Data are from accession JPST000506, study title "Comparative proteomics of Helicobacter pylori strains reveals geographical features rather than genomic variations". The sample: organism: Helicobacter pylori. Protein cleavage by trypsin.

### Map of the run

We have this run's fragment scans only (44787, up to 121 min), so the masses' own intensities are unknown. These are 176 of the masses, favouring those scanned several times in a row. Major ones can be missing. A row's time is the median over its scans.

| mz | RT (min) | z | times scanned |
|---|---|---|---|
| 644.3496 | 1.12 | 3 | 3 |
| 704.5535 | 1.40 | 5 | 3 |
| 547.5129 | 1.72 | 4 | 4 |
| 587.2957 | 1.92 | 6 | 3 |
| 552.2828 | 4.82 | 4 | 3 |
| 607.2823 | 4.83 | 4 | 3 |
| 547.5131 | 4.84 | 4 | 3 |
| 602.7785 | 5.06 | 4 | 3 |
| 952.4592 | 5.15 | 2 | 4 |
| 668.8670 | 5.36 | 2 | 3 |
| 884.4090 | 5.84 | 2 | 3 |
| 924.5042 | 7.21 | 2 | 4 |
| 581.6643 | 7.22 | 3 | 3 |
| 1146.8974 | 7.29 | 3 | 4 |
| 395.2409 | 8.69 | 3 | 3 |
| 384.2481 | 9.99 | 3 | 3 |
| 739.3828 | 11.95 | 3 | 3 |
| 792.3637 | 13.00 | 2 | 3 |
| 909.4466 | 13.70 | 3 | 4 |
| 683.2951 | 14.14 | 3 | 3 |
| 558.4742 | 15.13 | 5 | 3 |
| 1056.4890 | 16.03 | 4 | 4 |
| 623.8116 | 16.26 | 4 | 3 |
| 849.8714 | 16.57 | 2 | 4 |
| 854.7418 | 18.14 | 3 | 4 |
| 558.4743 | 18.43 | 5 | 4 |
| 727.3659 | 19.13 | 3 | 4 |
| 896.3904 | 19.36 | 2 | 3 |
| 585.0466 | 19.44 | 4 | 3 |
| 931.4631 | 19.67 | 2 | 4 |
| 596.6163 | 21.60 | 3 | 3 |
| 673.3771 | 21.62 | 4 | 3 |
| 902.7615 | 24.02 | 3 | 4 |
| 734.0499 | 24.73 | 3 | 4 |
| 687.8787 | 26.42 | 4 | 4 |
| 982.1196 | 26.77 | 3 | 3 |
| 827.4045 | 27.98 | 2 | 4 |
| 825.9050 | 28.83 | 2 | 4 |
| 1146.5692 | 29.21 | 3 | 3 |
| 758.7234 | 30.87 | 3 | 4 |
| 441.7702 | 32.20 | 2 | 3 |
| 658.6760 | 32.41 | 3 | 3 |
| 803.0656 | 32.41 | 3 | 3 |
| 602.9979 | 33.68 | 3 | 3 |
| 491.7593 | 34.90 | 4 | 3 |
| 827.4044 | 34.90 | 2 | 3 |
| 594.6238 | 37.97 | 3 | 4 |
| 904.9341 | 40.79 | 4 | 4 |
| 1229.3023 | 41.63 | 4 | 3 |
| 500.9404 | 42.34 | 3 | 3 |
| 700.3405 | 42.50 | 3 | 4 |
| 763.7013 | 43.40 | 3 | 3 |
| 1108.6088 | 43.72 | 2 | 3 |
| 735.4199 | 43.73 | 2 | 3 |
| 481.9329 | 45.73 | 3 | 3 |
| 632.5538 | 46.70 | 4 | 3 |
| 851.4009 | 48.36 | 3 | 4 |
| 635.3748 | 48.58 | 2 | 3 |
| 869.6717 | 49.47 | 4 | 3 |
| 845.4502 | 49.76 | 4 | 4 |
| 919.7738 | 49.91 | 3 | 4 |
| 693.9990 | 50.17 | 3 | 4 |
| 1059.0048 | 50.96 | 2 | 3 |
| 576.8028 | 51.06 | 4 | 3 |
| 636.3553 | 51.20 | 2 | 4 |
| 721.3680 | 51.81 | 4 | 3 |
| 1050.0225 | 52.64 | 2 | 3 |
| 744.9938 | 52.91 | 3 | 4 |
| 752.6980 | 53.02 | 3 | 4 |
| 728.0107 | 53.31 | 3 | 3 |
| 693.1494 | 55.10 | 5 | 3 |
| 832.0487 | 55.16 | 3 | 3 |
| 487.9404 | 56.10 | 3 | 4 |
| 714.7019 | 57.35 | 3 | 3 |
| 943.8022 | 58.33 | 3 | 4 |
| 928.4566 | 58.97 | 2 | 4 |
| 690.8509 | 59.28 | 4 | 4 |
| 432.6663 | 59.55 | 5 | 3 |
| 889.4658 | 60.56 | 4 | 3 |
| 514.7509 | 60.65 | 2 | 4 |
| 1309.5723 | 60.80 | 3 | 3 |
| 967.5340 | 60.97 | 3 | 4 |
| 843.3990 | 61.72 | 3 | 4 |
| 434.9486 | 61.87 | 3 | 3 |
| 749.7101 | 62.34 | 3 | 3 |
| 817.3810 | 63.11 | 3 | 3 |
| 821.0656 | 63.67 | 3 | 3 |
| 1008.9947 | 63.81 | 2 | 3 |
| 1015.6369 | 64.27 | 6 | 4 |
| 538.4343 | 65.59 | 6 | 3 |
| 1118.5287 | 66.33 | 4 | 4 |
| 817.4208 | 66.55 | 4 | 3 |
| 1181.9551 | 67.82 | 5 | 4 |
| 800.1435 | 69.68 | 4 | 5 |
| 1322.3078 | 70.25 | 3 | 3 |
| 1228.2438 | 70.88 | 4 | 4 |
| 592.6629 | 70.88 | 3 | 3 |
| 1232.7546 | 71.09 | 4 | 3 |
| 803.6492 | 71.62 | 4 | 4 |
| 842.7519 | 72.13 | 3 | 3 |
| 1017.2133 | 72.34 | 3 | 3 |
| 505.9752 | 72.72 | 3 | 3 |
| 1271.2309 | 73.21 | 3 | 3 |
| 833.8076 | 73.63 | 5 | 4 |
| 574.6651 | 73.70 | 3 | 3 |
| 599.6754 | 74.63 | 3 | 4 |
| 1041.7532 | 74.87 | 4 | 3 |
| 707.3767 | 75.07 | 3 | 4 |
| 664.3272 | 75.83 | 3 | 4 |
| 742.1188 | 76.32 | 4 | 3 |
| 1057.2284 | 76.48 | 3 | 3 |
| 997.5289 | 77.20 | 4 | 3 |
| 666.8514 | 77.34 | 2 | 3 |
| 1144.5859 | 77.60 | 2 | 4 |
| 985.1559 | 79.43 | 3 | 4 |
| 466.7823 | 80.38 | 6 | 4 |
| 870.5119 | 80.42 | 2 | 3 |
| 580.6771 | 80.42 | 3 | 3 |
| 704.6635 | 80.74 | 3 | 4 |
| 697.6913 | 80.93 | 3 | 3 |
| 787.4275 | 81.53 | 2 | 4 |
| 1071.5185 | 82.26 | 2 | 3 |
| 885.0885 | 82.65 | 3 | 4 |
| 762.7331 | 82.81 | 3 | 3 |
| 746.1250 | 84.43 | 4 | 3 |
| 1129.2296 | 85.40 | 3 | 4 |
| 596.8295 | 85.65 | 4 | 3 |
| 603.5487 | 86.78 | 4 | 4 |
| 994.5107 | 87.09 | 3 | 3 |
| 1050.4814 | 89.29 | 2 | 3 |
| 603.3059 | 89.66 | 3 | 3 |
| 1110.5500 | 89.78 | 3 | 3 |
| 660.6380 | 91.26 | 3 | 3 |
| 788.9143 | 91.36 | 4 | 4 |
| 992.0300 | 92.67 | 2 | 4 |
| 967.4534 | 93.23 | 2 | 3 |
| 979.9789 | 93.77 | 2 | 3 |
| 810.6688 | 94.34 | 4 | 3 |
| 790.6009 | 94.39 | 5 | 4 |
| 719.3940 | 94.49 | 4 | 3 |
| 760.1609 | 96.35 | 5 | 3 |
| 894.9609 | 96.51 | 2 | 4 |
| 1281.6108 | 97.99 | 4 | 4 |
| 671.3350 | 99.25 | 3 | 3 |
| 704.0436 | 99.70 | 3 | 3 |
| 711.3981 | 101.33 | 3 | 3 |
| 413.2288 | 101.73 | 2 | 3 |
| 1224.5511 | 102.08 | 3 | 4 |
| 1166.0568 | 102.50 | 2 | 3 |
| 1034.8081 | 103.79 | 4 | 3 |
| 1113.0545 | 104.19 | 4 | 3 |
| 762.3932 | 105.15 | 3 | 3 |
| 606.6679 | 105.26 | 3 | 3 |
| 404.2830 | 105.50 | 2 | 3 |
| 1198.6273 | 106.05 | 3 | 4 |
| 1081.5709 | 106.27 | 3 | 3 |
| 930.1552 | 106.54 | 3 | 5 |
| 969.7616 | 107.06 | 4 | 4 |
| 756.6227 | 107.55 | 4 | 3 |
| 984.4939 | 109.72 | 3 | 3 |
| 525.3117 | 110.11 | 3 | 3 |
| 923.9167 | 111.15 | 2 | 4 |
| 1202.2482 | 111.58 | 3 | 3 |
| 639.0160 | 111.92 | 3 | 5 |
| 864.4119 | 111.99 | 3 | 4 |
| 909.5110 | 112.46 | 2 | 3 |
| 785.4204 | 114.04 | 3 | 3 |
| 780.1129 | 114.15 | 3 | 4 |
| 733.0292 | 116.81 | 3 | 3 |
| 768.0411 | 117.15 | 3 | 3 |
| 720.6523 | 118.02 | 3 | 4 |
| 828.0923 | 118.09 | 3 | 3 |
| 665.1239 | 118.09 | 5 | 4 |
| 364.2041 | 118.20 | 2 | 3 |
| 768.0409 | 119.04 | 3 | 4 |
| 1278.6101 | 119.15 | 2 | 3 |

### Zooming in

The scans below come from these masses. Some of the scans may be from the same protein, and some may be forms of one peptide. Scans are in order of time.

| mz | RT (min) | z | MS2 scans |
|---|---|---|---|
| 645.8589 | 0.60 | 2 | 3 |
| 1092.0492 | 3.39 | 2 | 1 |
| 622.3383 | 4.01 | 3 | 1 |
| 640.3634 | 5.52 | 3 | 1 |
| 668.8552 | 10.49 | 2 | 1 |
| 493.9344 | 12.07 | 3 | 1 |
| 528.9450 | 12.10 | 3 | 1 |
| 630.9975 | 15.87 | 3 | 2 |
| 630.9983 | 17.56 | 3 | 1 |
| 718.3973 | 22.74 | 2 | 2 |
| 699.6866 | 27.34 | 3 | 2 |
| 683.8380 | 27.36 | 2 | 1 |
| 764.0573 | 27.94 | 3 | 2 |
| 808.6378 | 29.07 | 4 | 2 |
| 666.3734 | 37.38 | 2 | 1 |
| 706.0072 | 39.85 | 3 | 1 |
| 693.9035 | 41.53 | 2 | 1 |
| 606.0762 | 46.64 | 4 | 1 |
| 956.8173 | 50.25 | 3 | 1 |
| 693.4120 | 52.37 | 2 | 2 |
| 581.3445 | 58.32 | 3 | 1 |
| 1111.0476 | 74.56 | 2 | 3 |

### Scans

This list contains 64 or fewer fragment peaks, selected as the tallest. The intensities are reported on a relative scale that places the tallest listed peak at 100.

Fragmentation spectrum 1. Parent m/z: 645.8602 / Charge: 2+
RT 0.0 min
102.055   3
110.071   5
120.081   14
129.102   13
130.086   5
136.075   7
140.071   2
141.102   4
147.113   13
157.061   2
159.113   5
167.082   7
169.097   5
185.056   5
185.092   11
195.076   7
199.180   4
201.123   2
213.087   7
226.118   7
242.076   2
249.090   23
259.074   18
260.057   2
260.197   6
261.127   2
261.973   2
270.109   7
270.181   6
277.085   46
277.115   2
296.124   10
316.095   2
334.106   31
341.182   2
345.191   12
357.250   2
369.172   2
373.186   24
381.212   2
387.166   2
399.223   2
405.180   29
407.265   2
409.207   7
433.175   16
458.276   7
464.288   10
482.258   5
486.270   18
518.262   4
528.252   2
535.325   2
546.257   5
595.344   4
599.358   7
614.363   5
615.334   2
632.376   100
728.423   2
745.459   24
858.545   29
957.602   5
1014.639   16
Peptide call: M[Oxidation]EGVLIPAGFIK
How sure: 99%
Next best: none in contention
From: Neuraminyllactose-binding hemagglutinin (hpaA, Q48261)
Assignments: 632.376 = y6, 277.085 = b2, 334.106 = b3, 858.545 = y8, 405.180 = a4, 373.186 = internal PAGF, 745.459 = y7, 249.090 = a2, 486.270 = internal PAGFI, 259.074 = b2-H2O, 1014.639 = y10, 433.175 = b4, 120.081 = Imm-F, 129.102 = y1-H2O, 147.113 = y1, 464.288 = y4, 213.087 = b2-CH4SO, 270.109 = b3-CH4SO, 226.118 = internal PAG, 260.197 = y2, 270.181 = internal GVL, 130.086 = y1-NH3, 546.257 = b5, 169.097 = internal PA, 482.258 = b5-CH4SO, 595.344 = b6-CH4SO, 141.102 = internal PA-CO, 518.262 = a5, 102.055 = Imm-E, 407.265 = y3, 535.325 = y5, 369.172 = b4-CH4SO, 316.095 = b3-H2O, 399.223 = internal EGVL, 528.252 = b5-H2O

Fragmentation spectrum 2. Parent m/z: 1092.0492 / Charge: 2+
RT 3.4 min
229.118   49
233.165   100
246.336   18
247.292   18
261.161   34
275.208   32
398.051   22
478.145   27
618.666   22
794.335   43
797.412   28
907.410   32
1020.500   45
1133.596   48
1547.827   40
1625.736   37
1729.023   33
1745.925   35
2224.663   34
Peptide call: FISQC[Carbamidomethyl]SLNVILLC[Carbamidomethyl]DEDKK via the M+1 peak
How sure: 90%
Next best: none in contention
From: Putative peroxiredoxin bcp (BB468_06215, A0A083YDS9)
Assignments: 233.165 = a2, 1133.596 = y9, 1020.500 = y8, 794.335 = y6, 261.161 = b2, 907.410 = y7, 275.208 = y2

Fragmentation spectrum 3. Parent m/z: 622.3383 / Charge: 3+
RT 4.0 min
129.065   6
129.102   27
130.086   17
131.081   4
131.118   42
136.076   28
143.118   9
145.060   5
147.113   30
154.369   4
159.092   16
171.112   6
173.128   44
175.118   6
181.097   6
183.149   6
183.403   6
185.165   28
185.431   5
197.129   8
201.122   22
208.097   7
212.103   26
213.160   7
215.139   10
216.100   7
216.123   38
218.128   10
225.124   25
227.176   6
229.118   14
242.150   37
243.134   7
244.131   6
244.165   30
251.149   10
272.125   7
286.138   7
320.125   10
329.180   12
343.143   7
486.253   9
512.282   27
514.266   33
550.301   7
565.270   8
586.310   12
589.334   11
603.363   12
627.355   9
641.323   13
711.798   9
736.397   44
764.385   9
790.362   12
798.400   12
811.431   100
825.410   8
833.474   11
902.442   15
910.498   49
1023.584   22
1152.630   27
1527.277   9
Peptide call: IQSLN[Deamidated]GVEIVGLEHLDK
How sure: 90%
Next best: none in contention
From: a variant or close relative of UvrABC system protein A (uvrA, P56474)
Assignments: 811.431 = y7, 910.498 = y8, 736.397 = y6-H2O, 242.150 = b2, 147.113 = y1, 129.102 = y1-H2O, 512.282 = y4, 1152.630 = y10, 225.124 = b2-NH3, 1023.584 = y9, 130.086 = y1-NH3, 641.323 = y5, 329.180 = b3, 286.138 = internal LN[Deamidated]G, 272.125 = internal N[Deamidated]GV, 244.131 = y2-H2O

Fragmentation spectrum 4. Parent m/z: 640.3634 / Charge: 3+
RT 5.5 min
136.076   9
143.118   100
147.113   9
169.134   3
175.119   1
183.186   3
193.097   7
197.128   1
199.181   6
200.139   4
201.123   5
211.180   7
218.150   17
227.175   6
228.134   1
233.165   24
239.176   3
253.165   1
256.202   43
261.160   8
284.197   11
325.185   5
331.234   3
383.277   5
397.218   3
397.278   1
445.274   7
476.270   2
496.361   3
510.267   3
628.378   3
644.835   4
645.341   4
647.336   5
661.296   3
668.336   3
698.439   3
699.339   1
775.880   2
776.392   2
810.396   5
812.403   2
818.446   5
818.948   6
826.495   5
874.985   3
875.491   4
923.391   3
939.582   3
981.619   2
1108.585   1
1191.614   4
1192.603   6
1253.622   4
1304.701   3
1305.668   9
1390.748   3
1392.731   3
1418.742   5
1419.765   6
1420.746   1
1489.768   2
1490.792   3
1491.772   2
Peptide call: [Carbamidomethyl]-ILLLRPAFQYSDNIAK
How sure: 90%
Next best: none in contention
From: Neuraminyllactose-binding hemagglutinin (hpaA, Q48261)
Assignments: 143.118 = a1, 256.202 = a2, 218.150 = y2, 284.197 = b2, 147.113 = y1, 136.076 = Imm-Y, 445.274 = y4, 199.181 = internal LL-CO, 818.948 = y14 2+ isotope, 227.175 = internal LL, 383.277 = internal LLR, 201.123 = y2-NH3, 810.396 = y7, 818.446 = y14 2+, 647.336 = y6, 200.139 = y2-H2O, 875.491 = y15 2+ isotope, 1253.622 = y11, 331.234 = y3, 496.361 = internal LLLR, 874.985 = y15 2+, 981.619 = b8, 397.278 = b3, 228.134 = internal NI

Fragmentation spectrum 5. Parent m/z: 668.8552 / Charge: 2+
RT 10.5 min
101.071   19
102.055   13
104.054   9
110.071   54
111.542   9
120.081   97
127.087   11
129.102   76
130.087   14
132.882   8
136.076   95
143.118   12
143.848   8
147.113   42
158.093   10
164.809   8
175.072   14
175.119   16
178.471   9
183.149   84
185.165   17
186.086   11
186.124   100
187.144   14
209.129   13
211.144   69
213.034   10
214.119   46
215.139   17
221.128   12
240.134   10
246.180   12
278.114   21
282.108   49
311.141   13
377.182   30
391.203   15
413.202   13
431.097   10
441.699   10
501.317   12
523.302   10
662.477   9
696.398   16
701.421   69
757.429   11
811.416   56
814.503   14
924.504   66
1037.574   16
Peptide call: DSPLIDYSSLVK
How sure: 95%
Next best: none in contention
From: UDP-N-acetylmuramoyl-tripeptide--D-alanyl-D-alanine ligase (F7218_05270, A0A7K1P0S8)
Assignments: 136.076 = Imm-Y, 129.102 = y1-H2O, 924.504 = y8, 811.416 = y7, 282.108 = b3-H2O, 147.113 = y1, 696.398 = y6, 1037.574 = y9, 175.072 = a2, 130.087 = y1-NH3, 413.202 = b4, 246.180 = y2

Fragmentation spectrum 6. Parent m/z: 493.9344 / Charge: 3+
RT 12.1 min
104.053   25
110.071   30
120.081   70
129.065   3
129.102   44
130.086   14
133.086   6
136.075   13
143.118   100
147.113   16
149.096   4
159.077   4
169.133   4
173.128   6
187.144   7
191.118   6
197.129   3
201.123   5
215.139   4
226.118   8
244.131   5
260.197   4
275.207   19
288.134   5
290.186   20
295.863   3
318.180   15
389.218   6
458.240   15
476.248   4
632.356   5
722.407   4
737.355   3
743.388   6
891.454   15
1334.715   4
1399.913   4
Peptide call: [Carbamidomethyl]-IFASIMQEIDKK
How sure: 70%
Next best: none in contention
From: a variant or close relative of Neuraminyllactose-binding hemagglutinin (hpaA, Q48261), if the peptide is right
Assignments: 143.118 = a1, 120.081 = Imm-F, 129.102 = y1-H2O, 104.053 = Imm-M, 290.186 = a2, 275.207 = y2, 147.113 = y1, 458.240 = b4-H2O, 891.454 = y7, 318.180 = b2, 130.086 = y1-NH3, 173.128 = internal SI-CO, 389.218 = b3, 743.388 = y6-NH3, 201.123 = internal SI, 632.356 = y5, 244.131 = internal DK, 476.248 = b4, 159.077 = internal AS

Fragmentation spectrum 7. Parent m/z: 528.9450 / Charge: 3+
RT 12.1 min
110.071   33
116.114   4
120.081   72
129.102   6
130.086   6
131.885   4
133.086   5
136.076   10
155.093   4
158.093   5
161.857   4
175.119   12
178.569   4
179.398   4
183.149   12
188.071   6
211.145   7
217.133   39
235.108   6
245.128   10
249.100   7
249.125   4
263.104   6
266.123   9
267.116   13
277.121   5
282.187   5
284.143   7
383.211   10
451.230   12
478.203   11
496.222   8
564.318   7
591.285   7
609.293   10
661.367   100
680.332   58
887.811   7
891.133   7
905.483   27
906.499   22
Peptide call: HQETLAPFPLFER
How sure: 99%
Next best: none in contention
From: 3'-5' exonuclease (HG562_07685, A0AAE7P998)
Assignments: 661.367 = y5, 120.081 = Imm-F, 680.332 = b6, 217.133 = internal PF-CO, 110.071 = Imm-H, 905.483 = y7, 906.499 = y7 isotope, 175.119 = y1, 183.149 = internal PL-CO, 451.230 = y3, 478.203 = b4-H2O, 609.293 = b5, 245.128 = internal PF, 266.123 = b2, 496.222 = b4, 564.318 = y4, 211.145 = internal PL, 249.100 = b2-NH3, 591.285 = b5-H2O, 277.121 = internal FE, 158.093 = y1-NH3, 249.125 = internal FE-CO

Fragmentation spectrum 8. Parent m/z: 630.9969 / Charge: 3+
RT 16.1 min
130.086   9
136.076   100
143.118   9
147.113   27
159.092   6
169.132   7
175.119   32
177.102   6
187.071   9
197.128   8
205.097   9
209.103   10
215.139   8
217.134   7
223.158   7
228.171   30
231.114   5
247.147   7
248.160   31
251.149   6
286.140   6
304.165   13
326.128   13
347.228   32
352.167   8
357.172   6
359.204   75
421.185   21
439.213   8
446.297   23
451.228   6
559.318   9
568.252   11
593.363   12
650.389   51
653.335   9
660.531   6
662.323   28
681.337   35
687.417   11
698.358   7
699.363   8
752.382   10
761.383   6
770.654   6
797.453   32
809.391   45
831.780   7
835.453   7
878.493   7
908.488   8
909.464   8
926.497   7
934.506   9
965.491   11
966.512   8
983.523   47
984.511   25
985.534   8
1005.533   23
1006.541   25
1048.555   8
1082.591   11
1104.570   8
Peptide call: FPAHDLQVGEFGFVVTK
How sure: 99%
Next best: none in contention
From: a variant or close relative of Plasminogen-binding protein PgbA (pgbA, Q9ZLW8)
Assignments: 650.389 = y6, 983.523 = y9, 809.391 = b7, 681.337 = b6, 797.453 = y7, 347.228 = y3, 248.160 = y2, 662.323 = internal PAHDLQ, 147.113 = y1, 984.511 = y9 isotope, 446.297 = y4, 421.185 = internal PAHD, 304.165 = internal GFV, 593.363 = y5, 1082.591 = y10, 965.491 = b9, 568.252 = b5, 209.103 = internal AH, 187.071 = internal GE, 205.097 = internal FG, 130.086 = y1-NH3, 653.335 = a6, 352.167 = internal FGF, 215.139 = y4-NH3 2+, 909.464 = y8-NH3, 217.134 = a2, 926.497 = y8, 247.147 = internal FV, 357.172 = internal DLQ, 451.228 = internal FGFV, 177.102 = internal FG-CO, 286.140 = internal VGE

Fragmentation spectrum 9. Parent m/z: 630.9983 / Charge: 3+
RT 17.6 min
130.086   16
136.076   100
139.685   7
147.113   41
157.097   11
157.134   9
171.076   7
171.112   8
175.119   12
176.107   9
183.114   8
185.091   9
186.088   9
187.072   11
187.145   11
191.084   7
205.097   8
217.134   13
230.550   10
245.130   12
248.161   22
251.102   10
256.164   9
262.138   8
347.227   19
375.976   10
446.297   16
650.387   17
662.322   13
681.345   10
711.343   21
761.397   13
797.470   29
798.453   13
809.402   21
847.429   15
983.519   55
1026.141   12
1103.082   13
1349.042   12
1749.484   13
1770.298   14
Same precursor as scan 8. Shared peaks include that scan's b7, y1, y2, y3, y4, y6, y7 and y9.
Peptide call: FPAHDLQVGEFGFVVTK
How sure: 99%
Next best: none in contention
From: a variant or close relative of Plasminogen-binding protein PgbA (pgbA, Q9ZLW8)
Assignments: 983.519 = y9, 147.113 = y1, 797.470 = y7, 248.161 = y2, 809.402 = b7, 347.227 = y3, 650.387 = y6, 130.086 = y1-NH3, 446.297 = y4, 662.322 = internal PAHDLQ, 217.134 = a2, 245.130 = b2, 187.072 = internal GE, 157.097 = internal VG, 681.345 = b6, 205.097 = internal FG

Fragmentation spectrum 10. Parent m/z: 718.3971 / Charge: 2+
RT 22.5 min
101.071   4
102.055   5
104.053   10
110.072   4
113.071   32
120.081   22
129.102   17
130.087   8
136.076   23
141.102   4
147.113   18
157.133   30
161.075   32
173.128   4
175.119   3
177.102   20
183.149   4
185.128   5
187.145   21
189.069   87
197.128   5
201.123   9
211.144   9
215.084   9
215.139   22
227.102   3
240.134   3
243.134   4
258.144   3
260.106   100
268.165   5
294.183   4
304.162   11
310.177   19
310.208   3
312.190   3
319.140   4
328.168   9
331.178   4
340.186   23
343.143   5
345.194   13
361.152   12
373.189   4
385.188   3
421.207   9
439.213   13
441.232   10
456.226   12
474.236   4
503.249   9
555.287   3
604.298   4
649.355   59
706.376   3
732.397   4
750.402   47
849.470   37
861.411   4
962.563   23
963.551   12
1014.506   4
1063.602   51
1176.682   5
Peptide call: GMAITLVTPLEYK
How sure: 99%
Next best: none in contention
From: DEAD-box ATP-dependent RNA helicase RhpA (rhpA, O25029)
Assignments: 260.106 = b3, 189.069 = b2, 649.355 = y5, 1063.602 = y9, 750.402 = y6, 849.470 = y7, 161.075 = a2, 157.133 = internal AI-CO, 136.076 = Imm-Y, 340.186 = internal PLE, 962.563 = y8, 215.139 = internal IT, 187.145 = internal IT-CO, 310.177 = y2, 147.113 = y1, 129.102 = y1-H2O, 439.213 = y3, 345.194 = a4, 963.551 = y8 isotope, 456.226 = b5-H2O, 104.053 = Imm-M, 441.232 = internal TPLE, 421.207 = y3-H2O, 201.123 = internal VT, 503.249 = internal PLEY, 211.144 = internal PL, 130.087 = y1-NH3, 1176.682 = y10, 185.128 = internal AI, 102.055 = Imm-E, 197.128 = internal IT-H2O, 373.189 = b4, 294.183 = internal TPL-H2O, 474.236 = b5, 243.134 = internal LE, 732.397 = y6-H2O, 173.128 = internal VT-CO, 183.149 = internal PL-CO, 312.190 = internal TPL

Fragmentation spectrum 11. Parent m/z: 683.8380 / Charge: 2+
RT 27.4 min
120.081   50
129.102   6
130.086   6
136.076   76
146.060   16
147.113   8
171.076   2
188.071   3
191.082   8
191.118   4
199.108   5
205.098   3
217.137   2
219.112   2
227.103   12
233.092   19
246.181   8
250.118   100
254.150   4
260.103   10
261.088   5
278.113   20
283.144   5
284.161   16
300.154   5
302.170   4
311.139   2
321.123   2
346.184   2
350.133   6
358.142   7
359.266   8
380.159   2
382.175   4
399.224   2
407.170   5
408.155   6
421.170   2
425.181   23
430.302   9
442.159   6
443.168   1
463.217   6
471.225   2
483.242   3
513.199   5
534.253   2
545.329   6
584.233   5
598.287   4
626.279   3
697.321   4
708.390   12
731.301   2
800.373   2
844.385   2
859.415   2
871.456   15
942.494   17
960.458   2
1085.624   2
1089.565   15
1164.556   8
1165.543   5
Peptide call: NYFAYYDALVK
How sure: 99%
Next best: none in contention
From: Plasminogen-binding protein PgbA (pgbA, Q9ZLW8)
Assignments: 250.118 = a2, 136.076 = Imm-Y, 120.081 = Imm-F, 425.181 = b3, 278.113 = b2, 942.494 = y8, 1089.565 = y9, 871.456 = y7, 708.390 = y6, 260.103 = b2-H2O, 430.302 = y4, 359.266 = y3, 246.181 = y2, 147.113 = y1, 129.102 = y1-H2O, 463.217 = internal YDAL, 442.159 = internal YYD, 408.155 = b3-NH3, 130.086 = y1-NH3, 545.329 = y5, 350.133 = internal YDA, 283.144 = internal YF-CO, 513.199 = internal AYYD, 261.088 = b2-NH3, 300.154 = internal DAL, 407.170 = b3-H2O, 191.118 = internal FA-CO, 382.175 = internal YFA, 311.139 = internal YF, 219.112 = internal FA, 399.224 = internal DALV, 346.184 = y6-NH3 2+, 443.168 = internal YYD isotope
Likely interfering peptide: STILPEMIGFTYNVHNGR, 3+, precursor 683.68. Ions: 302.170 = b3, 483.242 = y4, 859.415 = y7, 960.458 = y8, 1164.556 = y10

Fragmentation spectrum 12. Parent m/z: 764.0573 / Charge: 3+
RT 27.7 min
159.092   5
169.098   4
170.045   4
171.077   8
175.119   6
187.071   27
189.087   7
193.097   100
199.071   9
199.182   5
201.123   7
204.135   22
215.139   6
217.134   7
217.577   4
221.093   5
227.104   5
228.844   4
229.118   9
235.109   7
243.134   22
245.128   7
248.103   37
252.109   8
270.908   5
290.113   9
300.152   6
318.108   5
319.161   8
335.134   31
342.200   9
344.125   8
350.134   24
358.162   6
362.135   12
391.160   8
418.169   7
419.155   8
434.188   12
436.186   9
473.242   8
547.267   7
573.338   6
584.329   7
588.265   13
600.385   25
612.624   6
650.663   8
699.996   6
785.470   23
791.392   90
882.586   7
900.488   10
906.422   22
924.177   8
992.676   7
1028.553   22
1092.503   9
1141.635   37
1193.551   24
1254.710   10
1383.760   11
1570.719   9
Peptide call: ESYGELEVEILQDNAPSIRK
How sure: 90%
Next best: none in contention
From: UvrABC system protein A (uvrA, P56474)
Assignments: 1141.635 = y10, 600.385 = y5, 350.134 = internal YGE, 785.470 = y7, 1028.553 = y9, 362.135 = b3-H2O, 1383.760 = y12, 900.488 = y8, 1254.710 = y11, 199.071 = b2-H2O, 342.200 = internal LEV, 419.155 = b4-H2O, 189.087 = a2, 300.152 = internal GEL, 358.162 = internal EVE

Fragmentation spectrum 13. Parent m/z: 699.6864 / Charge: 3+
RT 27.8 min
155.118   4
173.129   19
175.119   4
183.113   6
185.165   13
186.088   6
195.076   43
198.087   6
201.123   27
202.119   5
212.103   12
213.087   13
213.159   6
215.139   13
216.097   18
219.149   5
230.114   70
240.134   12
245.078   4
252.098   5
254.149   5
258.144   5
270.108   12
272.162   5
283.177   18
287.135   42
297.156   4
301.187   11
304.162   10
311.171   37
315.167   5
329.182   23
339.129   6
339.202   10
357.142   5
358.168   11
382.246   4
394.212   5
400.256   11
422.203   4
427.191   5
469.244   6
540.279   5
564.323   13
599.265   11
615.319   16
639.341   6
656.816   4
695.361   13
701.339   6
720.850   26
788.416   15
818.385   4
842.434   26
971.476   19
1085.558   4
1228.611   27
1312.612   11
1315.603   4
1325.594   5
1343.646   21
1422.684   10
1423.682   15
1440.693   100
Peptide call: TQGASIVPN[Deamidated]GSLEFMFNRK
How sure: 95%
Next best: none in contention
From: Probable transcriptional regulatory protein HP_0162 (HP_0162, O24970) (or a close relative)
Assignments: 1440.693 = y12, 230.114 = b2, 287.135 = b3, 201.123 = internal SI, 1228.611 = y10, 842.434 = y6, 720.850 = y12 2+, 329.182 = internal GASI, 1343.646 = y11, 173.129 = internal SI-CO, 971.476 = y7, 216.097 = internal GAS, 1423.682 = y12-H2O isotope, 564.323 = y4, 695.361 = y5, 213.087 = b2-NH3, 185.165 = internal IV-CO, 270.108 = b3-NH3, 212.103 = b2-H2O, 240.134 = internal GSL-H2O, 599.265 = internal PN[Deamidated]GSLE, 358.168 = b4, 1422.684 = y12-H2O, 186.088 = internal QG, 183.113 = internal SI-H2O, 213.159 = internal IV, 639.341 = b7-H2O, 198.087 = internal GAS-H2O, 540.279 = b6-H2O, 202.119 = a2, 357.142 = internal PN[Deamidated]GS, 254.149 = internal ASI-H2O, 427.191 = b5-H2O, 272.162 = internal ASI, 258.144 = internal GSL

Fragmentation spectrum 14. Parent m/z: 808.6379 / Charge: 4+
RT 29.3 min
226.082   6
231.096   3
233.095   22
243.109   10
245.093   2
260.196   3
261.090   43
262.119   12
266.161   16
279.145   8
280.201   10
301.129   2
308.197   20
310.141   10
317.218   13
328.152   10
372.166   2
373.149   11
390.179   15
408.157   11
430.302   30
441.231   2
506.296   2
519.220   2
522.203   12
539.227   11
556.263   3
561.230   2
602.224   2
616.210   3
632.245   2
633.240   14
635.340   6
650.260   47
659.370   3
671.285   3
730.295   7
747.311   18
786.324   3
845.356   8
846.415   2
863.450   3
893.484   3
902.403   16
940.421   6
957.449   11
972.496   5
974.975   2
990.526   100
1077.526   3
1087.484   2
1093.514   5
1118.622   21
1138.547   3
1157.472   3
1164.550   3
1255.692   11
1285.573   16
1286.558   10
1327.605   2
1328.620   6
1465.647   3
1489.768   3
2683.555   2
Peptide call: MEFNQPPLPTEIDDDAYHKPSFNDLGLK
How sure: 99%
Next best: none in contention
From: a variant or close relative of DEAD-box ATP-dependent RNA helicase RhpA (rhpA, O25029)
Assignments: 990.526 = y9, 650.260 = b5, 261.090 = b2, 430.302 = y4, 233.095 = a2, 1118.622 = y10, 308.197 = internal PPL, 747.311 = b6, 266.161 = internal HK, 390.179 = internal FNQ, 633.240 = b5-NH3, 317.218 = y3, 262.119 = internal FN, 522.203 = b4, 408.157 = b3, 957.449 = b8, 1255.692 = y11, 243.109 = internal NQ, 328.152 = internal PTE, 310.141 = internal PTE-H2O, 730.295 = b6-NH3, 940.421 = b8-NH3, 635.340 = internal PPLPTE, 260.196 = y2, 1489.768 = y13, 893.484 = y8, 556.263 = internal PTEID, 671.285 = internal PTEIDD, 659.370 = y6, 231.096 = internal TE, 561.230 = internal PSFND, 632.245 = b5-H2O, 506.296 = internal PPLPT, 372.166 = internal AYH, 441.231 = internal LPTE, 301.129 = internal YH, 519.220 = internal EFNQ

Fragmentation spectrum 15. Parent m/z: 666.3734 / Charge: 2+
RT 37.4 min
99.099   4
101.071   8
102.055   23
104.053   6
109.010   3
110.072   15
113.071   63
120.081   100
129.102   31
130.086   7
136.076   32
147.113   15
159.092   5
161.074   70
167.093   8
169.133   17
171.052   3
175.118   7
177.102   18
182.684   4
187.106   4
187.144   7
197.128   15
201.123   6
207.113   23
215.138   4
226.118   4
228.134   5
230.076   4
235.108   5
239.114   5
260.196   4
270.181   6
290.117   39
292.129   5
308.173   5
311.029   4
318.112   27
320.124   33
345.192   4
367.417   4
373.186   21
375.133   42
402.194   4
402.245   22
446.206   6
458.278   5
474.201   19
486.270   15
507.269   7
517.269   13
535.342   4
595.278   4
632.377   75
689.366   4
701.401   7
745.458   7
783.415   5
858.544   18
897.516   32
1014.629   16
Against scan 1, this peptide measures about 41.03 Da heavier. Recurring here: that scan's y1, y2, y6, y7, y8 and y10. Moved by the same mass: that scan's b2 to 318.112, b3 to 375.133, b4 to 474.201.
Peptide call: [Carbamidomethyl]-MEGVLIPAGFIK
How sure: 60%
Next best: ME[Carbamidomethyl]GVLIPAGFIK (prob. 10%)
The fragments leave the site open.
From: Neuraminyllactose-binding hemagglutinin (hpaA, Q48261), if the peptide is right
Assignments, taking the likeliest candidate: 120.081 = Imm-F, 632.377 = y6, 161.074 = a1, 375.133 = b3, 290.117 = a2, 129.102 = y1-H2O, 318.112 = b2, 102.055 = Imm-E, 373.186 = internal PAGF, 474.201 = b4, 858.544 = y8, 1014.629 = y10, 486.270 = internal PAGFI, 147.113 = y1, 130.086 = y1-NH3, 745.458 = y7, 104.053 = Imm-M, 446.206 = a4, 270.181 = internal GVL, 308.173 = y6-NH3 2+, 226.118 = internal PAG, 260.196 = y2

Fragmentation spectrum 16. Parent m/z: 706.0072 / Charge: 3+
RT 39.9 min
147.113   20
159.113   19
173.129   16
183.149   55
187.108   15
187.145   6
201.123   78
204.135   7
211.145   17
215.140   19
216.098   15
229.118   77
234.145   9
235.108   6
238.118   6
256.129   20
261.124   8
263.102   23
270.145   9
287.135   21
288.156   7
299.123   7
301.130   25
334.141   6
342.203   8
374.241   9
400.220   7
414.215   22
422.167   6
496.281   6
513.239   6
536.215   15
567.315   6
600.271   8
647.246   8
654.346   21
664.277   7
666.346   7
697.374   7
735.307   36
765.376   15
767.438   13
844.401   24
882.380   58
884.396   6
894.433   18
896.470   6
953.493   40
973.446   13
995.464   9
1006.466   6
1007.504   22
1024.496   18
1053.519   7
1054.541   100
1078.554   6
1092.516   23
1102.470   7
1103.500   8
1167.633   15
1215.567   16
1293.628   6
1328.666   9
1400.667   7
Peptide call: YHLFGFTGTPIFAQNC[Carbamidomethyl]DK
How sure: 99%
Next best: none in contention
From: Type I restriction enzyme endonuclease subunit (AM496_05935, A0ABD4B4Z8)
Assignments: 882.380 = y7, 735.307 = y6, 301.130 = b2, 1092.516 = y9, 414.215 = b3, 256.129 = internal GTP, 147.113 = y1, 1024.496 = b9, 536.215 = y4, 765.376 = b6, 995.464 = y8, 647.246 = y5-NH3, 664.277 = y5, 238.118 = internal GTP-H2O, 422.167 = y3

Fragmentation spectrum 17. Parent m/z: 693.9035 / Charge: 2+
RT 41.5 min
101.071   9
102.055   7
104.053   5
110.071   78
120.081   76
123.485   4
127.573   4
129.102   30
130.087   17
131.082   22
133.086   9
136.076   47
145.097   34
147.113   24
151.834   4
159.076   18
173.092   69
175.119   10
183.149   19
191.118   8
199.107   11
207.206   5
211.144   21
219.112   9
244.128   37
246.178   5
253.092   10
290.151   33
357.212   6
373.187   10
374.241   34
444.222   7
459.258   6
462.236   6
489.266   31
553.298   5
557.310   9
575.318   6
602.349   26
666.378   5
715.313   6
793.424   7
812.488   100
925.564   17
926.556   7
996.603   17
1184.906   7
Peptide call: TAAFALPIIN[Deamidated]NLK
How sure: 98%
Next best: none in contention
From: DEAD-box ATP-dependent RNA helicase RhpA (rhpA, O25029)
Assignments: 812.488 = y7, 120.081 = Imm-F, 173.092 = b2, 244.128 = b3, 145.097 = a2, 374.241 = y3, 290.151 = internal AAF, 489.266 = y4, 129.102 = y1-H2O, 602.349 = y5, 147.113 = y1, 211.144 = internal LP, 183.149 = internal LP-CO, 130.087 = y1-NH3, 925.564 = y8, 996.603 = y9, 373.187 = b4-H2O, 219.112 = internal AF, 557.310 = b6-H2O, 191.118 = internal AF-CO, 444.222 = b5-H2O, 926.556 = y8 isotope, 575.318 = b6, 357.212 = y3-NH3, 462.236 = b5, 553.298 = internal PIIN[Deamidated]N, 666.378 = internal PIIN[Deamidated]NL

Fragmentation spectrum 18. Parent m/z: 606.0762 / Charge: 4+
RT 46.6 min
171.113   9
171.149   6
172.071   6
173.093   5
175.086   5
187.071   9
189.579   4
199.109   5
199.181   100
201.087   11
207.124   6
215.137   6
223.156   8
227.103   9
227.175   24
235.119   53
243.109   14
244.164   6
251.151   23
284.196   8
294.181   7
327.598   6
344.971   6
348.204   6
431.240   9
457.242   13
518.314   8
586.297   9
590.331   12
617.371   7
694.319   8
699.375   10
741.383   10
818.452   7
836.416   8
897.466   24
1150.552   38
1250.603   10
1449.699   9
Peptide call: LIEPHLAVVAEVGEQHLEYFK
How sure: 90%
Next best: none in contention
From: UDP-N-acetylmuramoyl-tripeptide--D-alanyl-D-alanine ligase (F7218_05270, A0A7K1P0S8)
Assignments: 199.181 = a2, 235.119 = internal PH, 1150.552 = y9, 227.175 = b2, 251.151 = internal HL, 457.242 = y3, 590.331 = b5, 201.087 = internal AE, 699.375 = y5, 1449.699 = y12, 187.071 = internal GE, 171.113 = internal AV, 227.103 = internal EP, 223.156 = internal HL-CO, 518.314 = internal PHLAV, 284.196 = internal LAV, 294.181 = y2, 617.371 = internal PHLAVV, 348.204 = internal PHL, 207.124 = internal PH-CO, 199.109 = internal EP-CO, 173.093 = internal AE-CO

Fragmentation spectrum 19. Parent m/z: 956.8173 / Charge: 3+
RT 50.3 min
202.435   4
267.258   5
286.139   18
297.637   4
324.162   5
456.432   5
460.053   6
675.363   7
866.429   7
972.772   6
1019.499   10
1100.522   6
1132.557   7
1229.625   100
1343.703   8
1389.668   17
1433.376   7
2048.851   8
Peptide call: GLDISGVSHVFNYHLPLNTESYIHR
How sure: 90%
Next best: none in contention
From: DEAD-box ATP-dependent RNA helicase RhpA (rhpA, O25029)
Assignments: 1229.625 = y10, 286.139 = b3, 1389.668 = b13, 1019.499 = y8, 1132.557 = y9, 675.363 = y5, 866.429 = b9, 324.162 = internal VSH

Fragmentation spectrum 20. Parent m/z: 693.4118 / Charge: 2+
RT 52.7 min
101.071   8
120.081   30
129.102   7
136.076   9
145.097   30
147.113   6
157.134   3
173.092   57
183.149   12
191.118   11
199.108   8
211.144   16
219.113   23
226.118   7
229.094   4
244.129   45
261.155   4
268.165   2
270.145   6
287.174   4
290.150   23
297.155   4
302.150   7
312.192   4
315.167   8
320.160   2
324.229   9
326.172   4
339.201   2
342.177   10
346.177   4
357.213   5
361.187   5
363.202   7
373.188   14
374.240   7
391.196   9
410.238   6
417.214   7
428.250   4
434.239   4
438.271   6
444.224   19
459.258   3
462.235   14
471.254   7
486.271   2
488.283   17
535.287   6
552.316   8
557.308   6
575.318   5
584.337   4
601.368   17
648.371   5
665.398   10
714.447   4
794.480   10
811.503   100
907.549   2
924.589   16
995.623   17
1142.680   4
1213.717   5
Relative to scan 17, this peptide measures about 0.98 Da lighter. Recurring here: that scan's b2, b3, b5, b6, y1 and y3. Shifted by that mass: scan 17's y4 to 488.283, y5 to 601.368, y7 to 811.503, y8 to 924.589, y9 to 995.623.
Peptide call: TAAFALPIINNLK
How sure: 99%
Next best: none in contention
From: DEAD-box ATP-dependent RNA helicase RhpA (rhpA, O25029)
Assignments: 811.503 = y7, 173.092 = b2, 244.129 = b3, 120.081 = Imm-F, 145.097 = a2, 290.150 = internal AAF, 219.113 = internal AF, 444.224 = b5-H2O, 488.283 = y4, 601.368 = y5, 995.623 = y9, 924.589 = y8, 211.144 = internal LP, 373.188 = b4-H2O, 462.235 = b5, 183.149 = internal LP-CO, 191.118 = internal AF-CO, 342.177 = internal INN, 665.398 = internal PIINNL, 794.480 = y7-NH3, 391.196 = b4, 324.229 = internal LPI, 552.316 = internal PIINN, 226.118 = b3-H2O, 374.240 = y3, 471.254 = y4-NH3, 363.202 = a4, 129.102 = y1-H2O, 557.308 = b6-H2O, 147.113 = y1, 438.271 = internal PIIN, 357.213 = y3-NH3, 575.318 = b6, 361.187 = internal AAFA, 584.337 = y5-NH3, 434.239 = a5, 714.447 = y6, 229.094 = internal NN

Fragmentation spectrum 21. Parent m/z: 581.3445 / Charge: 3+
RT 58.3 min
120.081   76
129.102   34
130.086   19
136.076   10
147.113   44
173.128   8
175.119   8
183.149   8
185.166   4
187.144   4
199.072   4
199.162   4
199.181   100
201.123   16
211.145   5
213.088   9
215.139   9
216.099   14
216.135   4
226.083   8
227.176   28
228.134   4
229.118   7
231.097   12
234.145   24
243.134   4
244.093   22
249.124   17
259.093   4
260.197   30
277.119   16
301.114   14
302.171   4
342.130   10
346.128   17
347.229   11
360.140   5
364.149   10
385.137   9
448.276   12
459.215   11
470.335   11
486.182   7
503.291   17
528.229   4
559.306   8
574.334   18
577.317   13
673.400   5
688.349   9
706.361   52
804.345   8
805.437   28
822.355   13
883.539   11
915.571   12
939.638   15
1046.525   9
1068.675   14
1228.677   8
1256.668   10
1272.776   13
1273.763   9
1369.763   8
Peptide call: LLNEGFESLRLPIIK
How sure: 50%
Next best: LLNEGFESLRLPILK (prob. 50%)
These differ only by I and L, which have the same mass.
From: a variant or close relative of Probable transcriptional regulatory protein HP_0162 (HP_0162, O24970)
Assignments, taking the likeliest candidate: 199.181 = a2, 120.081 = Imm-F, 147.113 = y1, 129.102 = y1-H2O, 260.197 = y2, 227.176 = b2, 130.086 = y1-NH3, 939.638 = y8, 301.114 = internal NEG, 1068.675 = y9, 1272.776 = y11, 470.335 = y4, 364.149 = internal FES, 1273.763 = y11 isotope, 1369.763 = b12, 187.144 = y3 2+

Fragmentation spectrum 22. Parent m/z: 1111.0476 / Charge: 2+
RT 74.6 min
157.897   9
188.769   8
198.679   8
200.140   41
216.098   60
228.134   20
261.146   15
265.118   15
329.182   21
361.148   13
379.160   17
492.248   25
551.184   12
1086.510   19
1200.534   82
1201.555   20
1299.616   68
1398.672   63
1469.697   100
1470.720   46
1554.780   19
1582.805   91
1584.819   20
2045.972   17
Peptide call: LLDRIEDDDDVVALYTNIE
How sure: 90%
Next best: none in contention
From: Probable transcriptional regulatory protein HP_0162 (HP_0162, O24970) (or a close relative)
Assignments: 1469.697 = b13, 1582.805 = b14, 1200.534 = b10, 1299.616 = b11, 1398.672 = b12, 216.098 = internal TN, 1470.720 = b13 isotope, 200.140 = internal NI-CO, 492.248 = internal LYTN, 329.182 = internal TNI, 1201.555 = b10 isotope, 228.134 = internal NI, 379.160 = internal YTN, 265.118 = internal YT, 261.146 = y2, 361.148 = internal YTN-H2O

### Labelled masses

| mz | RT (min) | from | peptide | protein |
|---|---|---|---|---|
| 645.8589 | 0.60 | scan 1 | M[Oxidation]EGVLIPAGFIK | hpaA |
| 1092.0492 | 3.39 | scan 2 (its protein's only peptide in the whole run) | FISQC[Carbamidomethyl]SLNVILLC[Carbamidomethyl]DEDKK via the M+1 peak | Putative peroxiredoxin bcp (A0A083YDS9) (rests on one peptide) |
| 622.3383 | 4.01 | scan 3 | IQSLN[Deamidated]GVEIVGLEHLDK | a variant or close relative of uvrA |
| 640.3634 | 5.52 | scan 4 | [Carbamidomethyl]-ILLLRPAFQYSDNIAK | hpaA |
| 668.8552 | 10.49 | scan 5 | DSPLIDYSSLVK | UDP-N-acetylmuramoyl-tripeptide--D-alanyl-D-alanine ligase (A0A7K1P0S8) |
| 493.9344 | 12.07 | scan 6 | [Carbamidomethyl]-IFASIMQEIDKK (uncertain) | a variant or close relative of hpaA, if the peptide is right |
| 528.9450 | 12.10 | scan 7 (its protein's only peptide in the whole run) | HQETLAPFPLFER | 3'-5' exonuclease (A0AAE7P998) (rests on one peptide) |
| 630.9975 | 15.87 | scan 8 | FPAHDLQVGEFGFVVTK | a variant or close relative of pgbA |
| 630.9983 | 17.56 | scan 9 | FPAHDLQVGEFGFVVTK | a variant or close relative of pgbA |
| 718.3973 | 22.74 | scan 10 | GMAITLVTPLEYK | rhpA |
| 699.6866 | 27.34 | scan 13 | TQGASIVPN[Deamidated]GSLEFMFNRK | HP_0162 (or a close relative) |
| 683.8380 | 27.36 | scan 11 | NYFAYYDALVK | pgbA |
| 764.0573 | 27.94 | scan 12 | ESYGELEVEILQDNAPSIRK | uvrA |
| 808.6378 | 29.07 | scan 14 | MEFNQPPLPTEIDDDAYHKPSFNDLGLK | a variant or close relative of rhpA |
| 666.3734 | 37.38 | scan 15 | [Carbamidomethyl]-MEGVLIPAGFIK (uncertain) | hpaA, if the peptide is right |
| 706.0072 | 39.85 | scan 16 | YHLFGFTGTPIFAQNC[Carbamidomethyl]DK | Type I restriction enzyme endonuclease subunit (A0ABD4B4Z8) |
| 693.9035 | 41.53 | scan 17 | TAAFALPIIN[Deamidated]NLK | rhpA |
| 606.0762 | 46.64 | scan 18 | LIEPHLAVVAEVGEQHLEYFK | UDP-N-acetylmuramoyl-tripeptide--D-alanyl-D-alanine ligase (A0A7K1P0S8) |
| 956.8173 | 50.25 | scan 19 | GLDISGVSHVFNYHLPLNTESYIHR | rhpA |
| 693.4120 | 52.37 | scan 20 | TAAFALPIINNLK | rhpA |
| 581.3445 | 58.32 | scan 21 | LLNEGFESLRLPIIK (I or L uncertain) | a variant or close relative of HP_0162 |
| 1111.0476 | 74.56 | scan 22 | LLDRIEDDDDVVALYTNIE | HP_0162 (or a close relative) |

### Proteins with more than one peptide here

- Scans 1 and 4: 2 peptides of Neuraminyllactose-binding hemagglutinin (hpaA, Q48261). These scans cover residues 58-73 and 154-165 of its 260 residues. Scans 6 and 15 may belong here too.
- Scans 3 and 12: 2 peptides of UvrABC system protein A (uvrA, P56474) or of its close relatives.
- Scans 5 and 18: 2 peptides of UDP-N-acetylmuramoyl-tripeptide--D-alanyl-D-alanine ligase (F7218_05270, A0A7K1P0S8). These scans cover residues 242-262 and 298-309 of its 493 residues.
- Scans 8, 9 and 11: 2 peptides of Plasminogen-binding protein PgbA (pgbA, Q9ZLW8) or of its close relatives.
- Scans 10, 14, 17, 19 and 20: 4 peptides of DEAD-box ATP-dependent RNA helicase RhpA (rhpA, O25029) or of its close relatives.
- Scans 13, 21 and 22: 3 peptides of Probable transcriptional regulatory protein HP_0162 (HP_0162, O24970) or of its close relatives.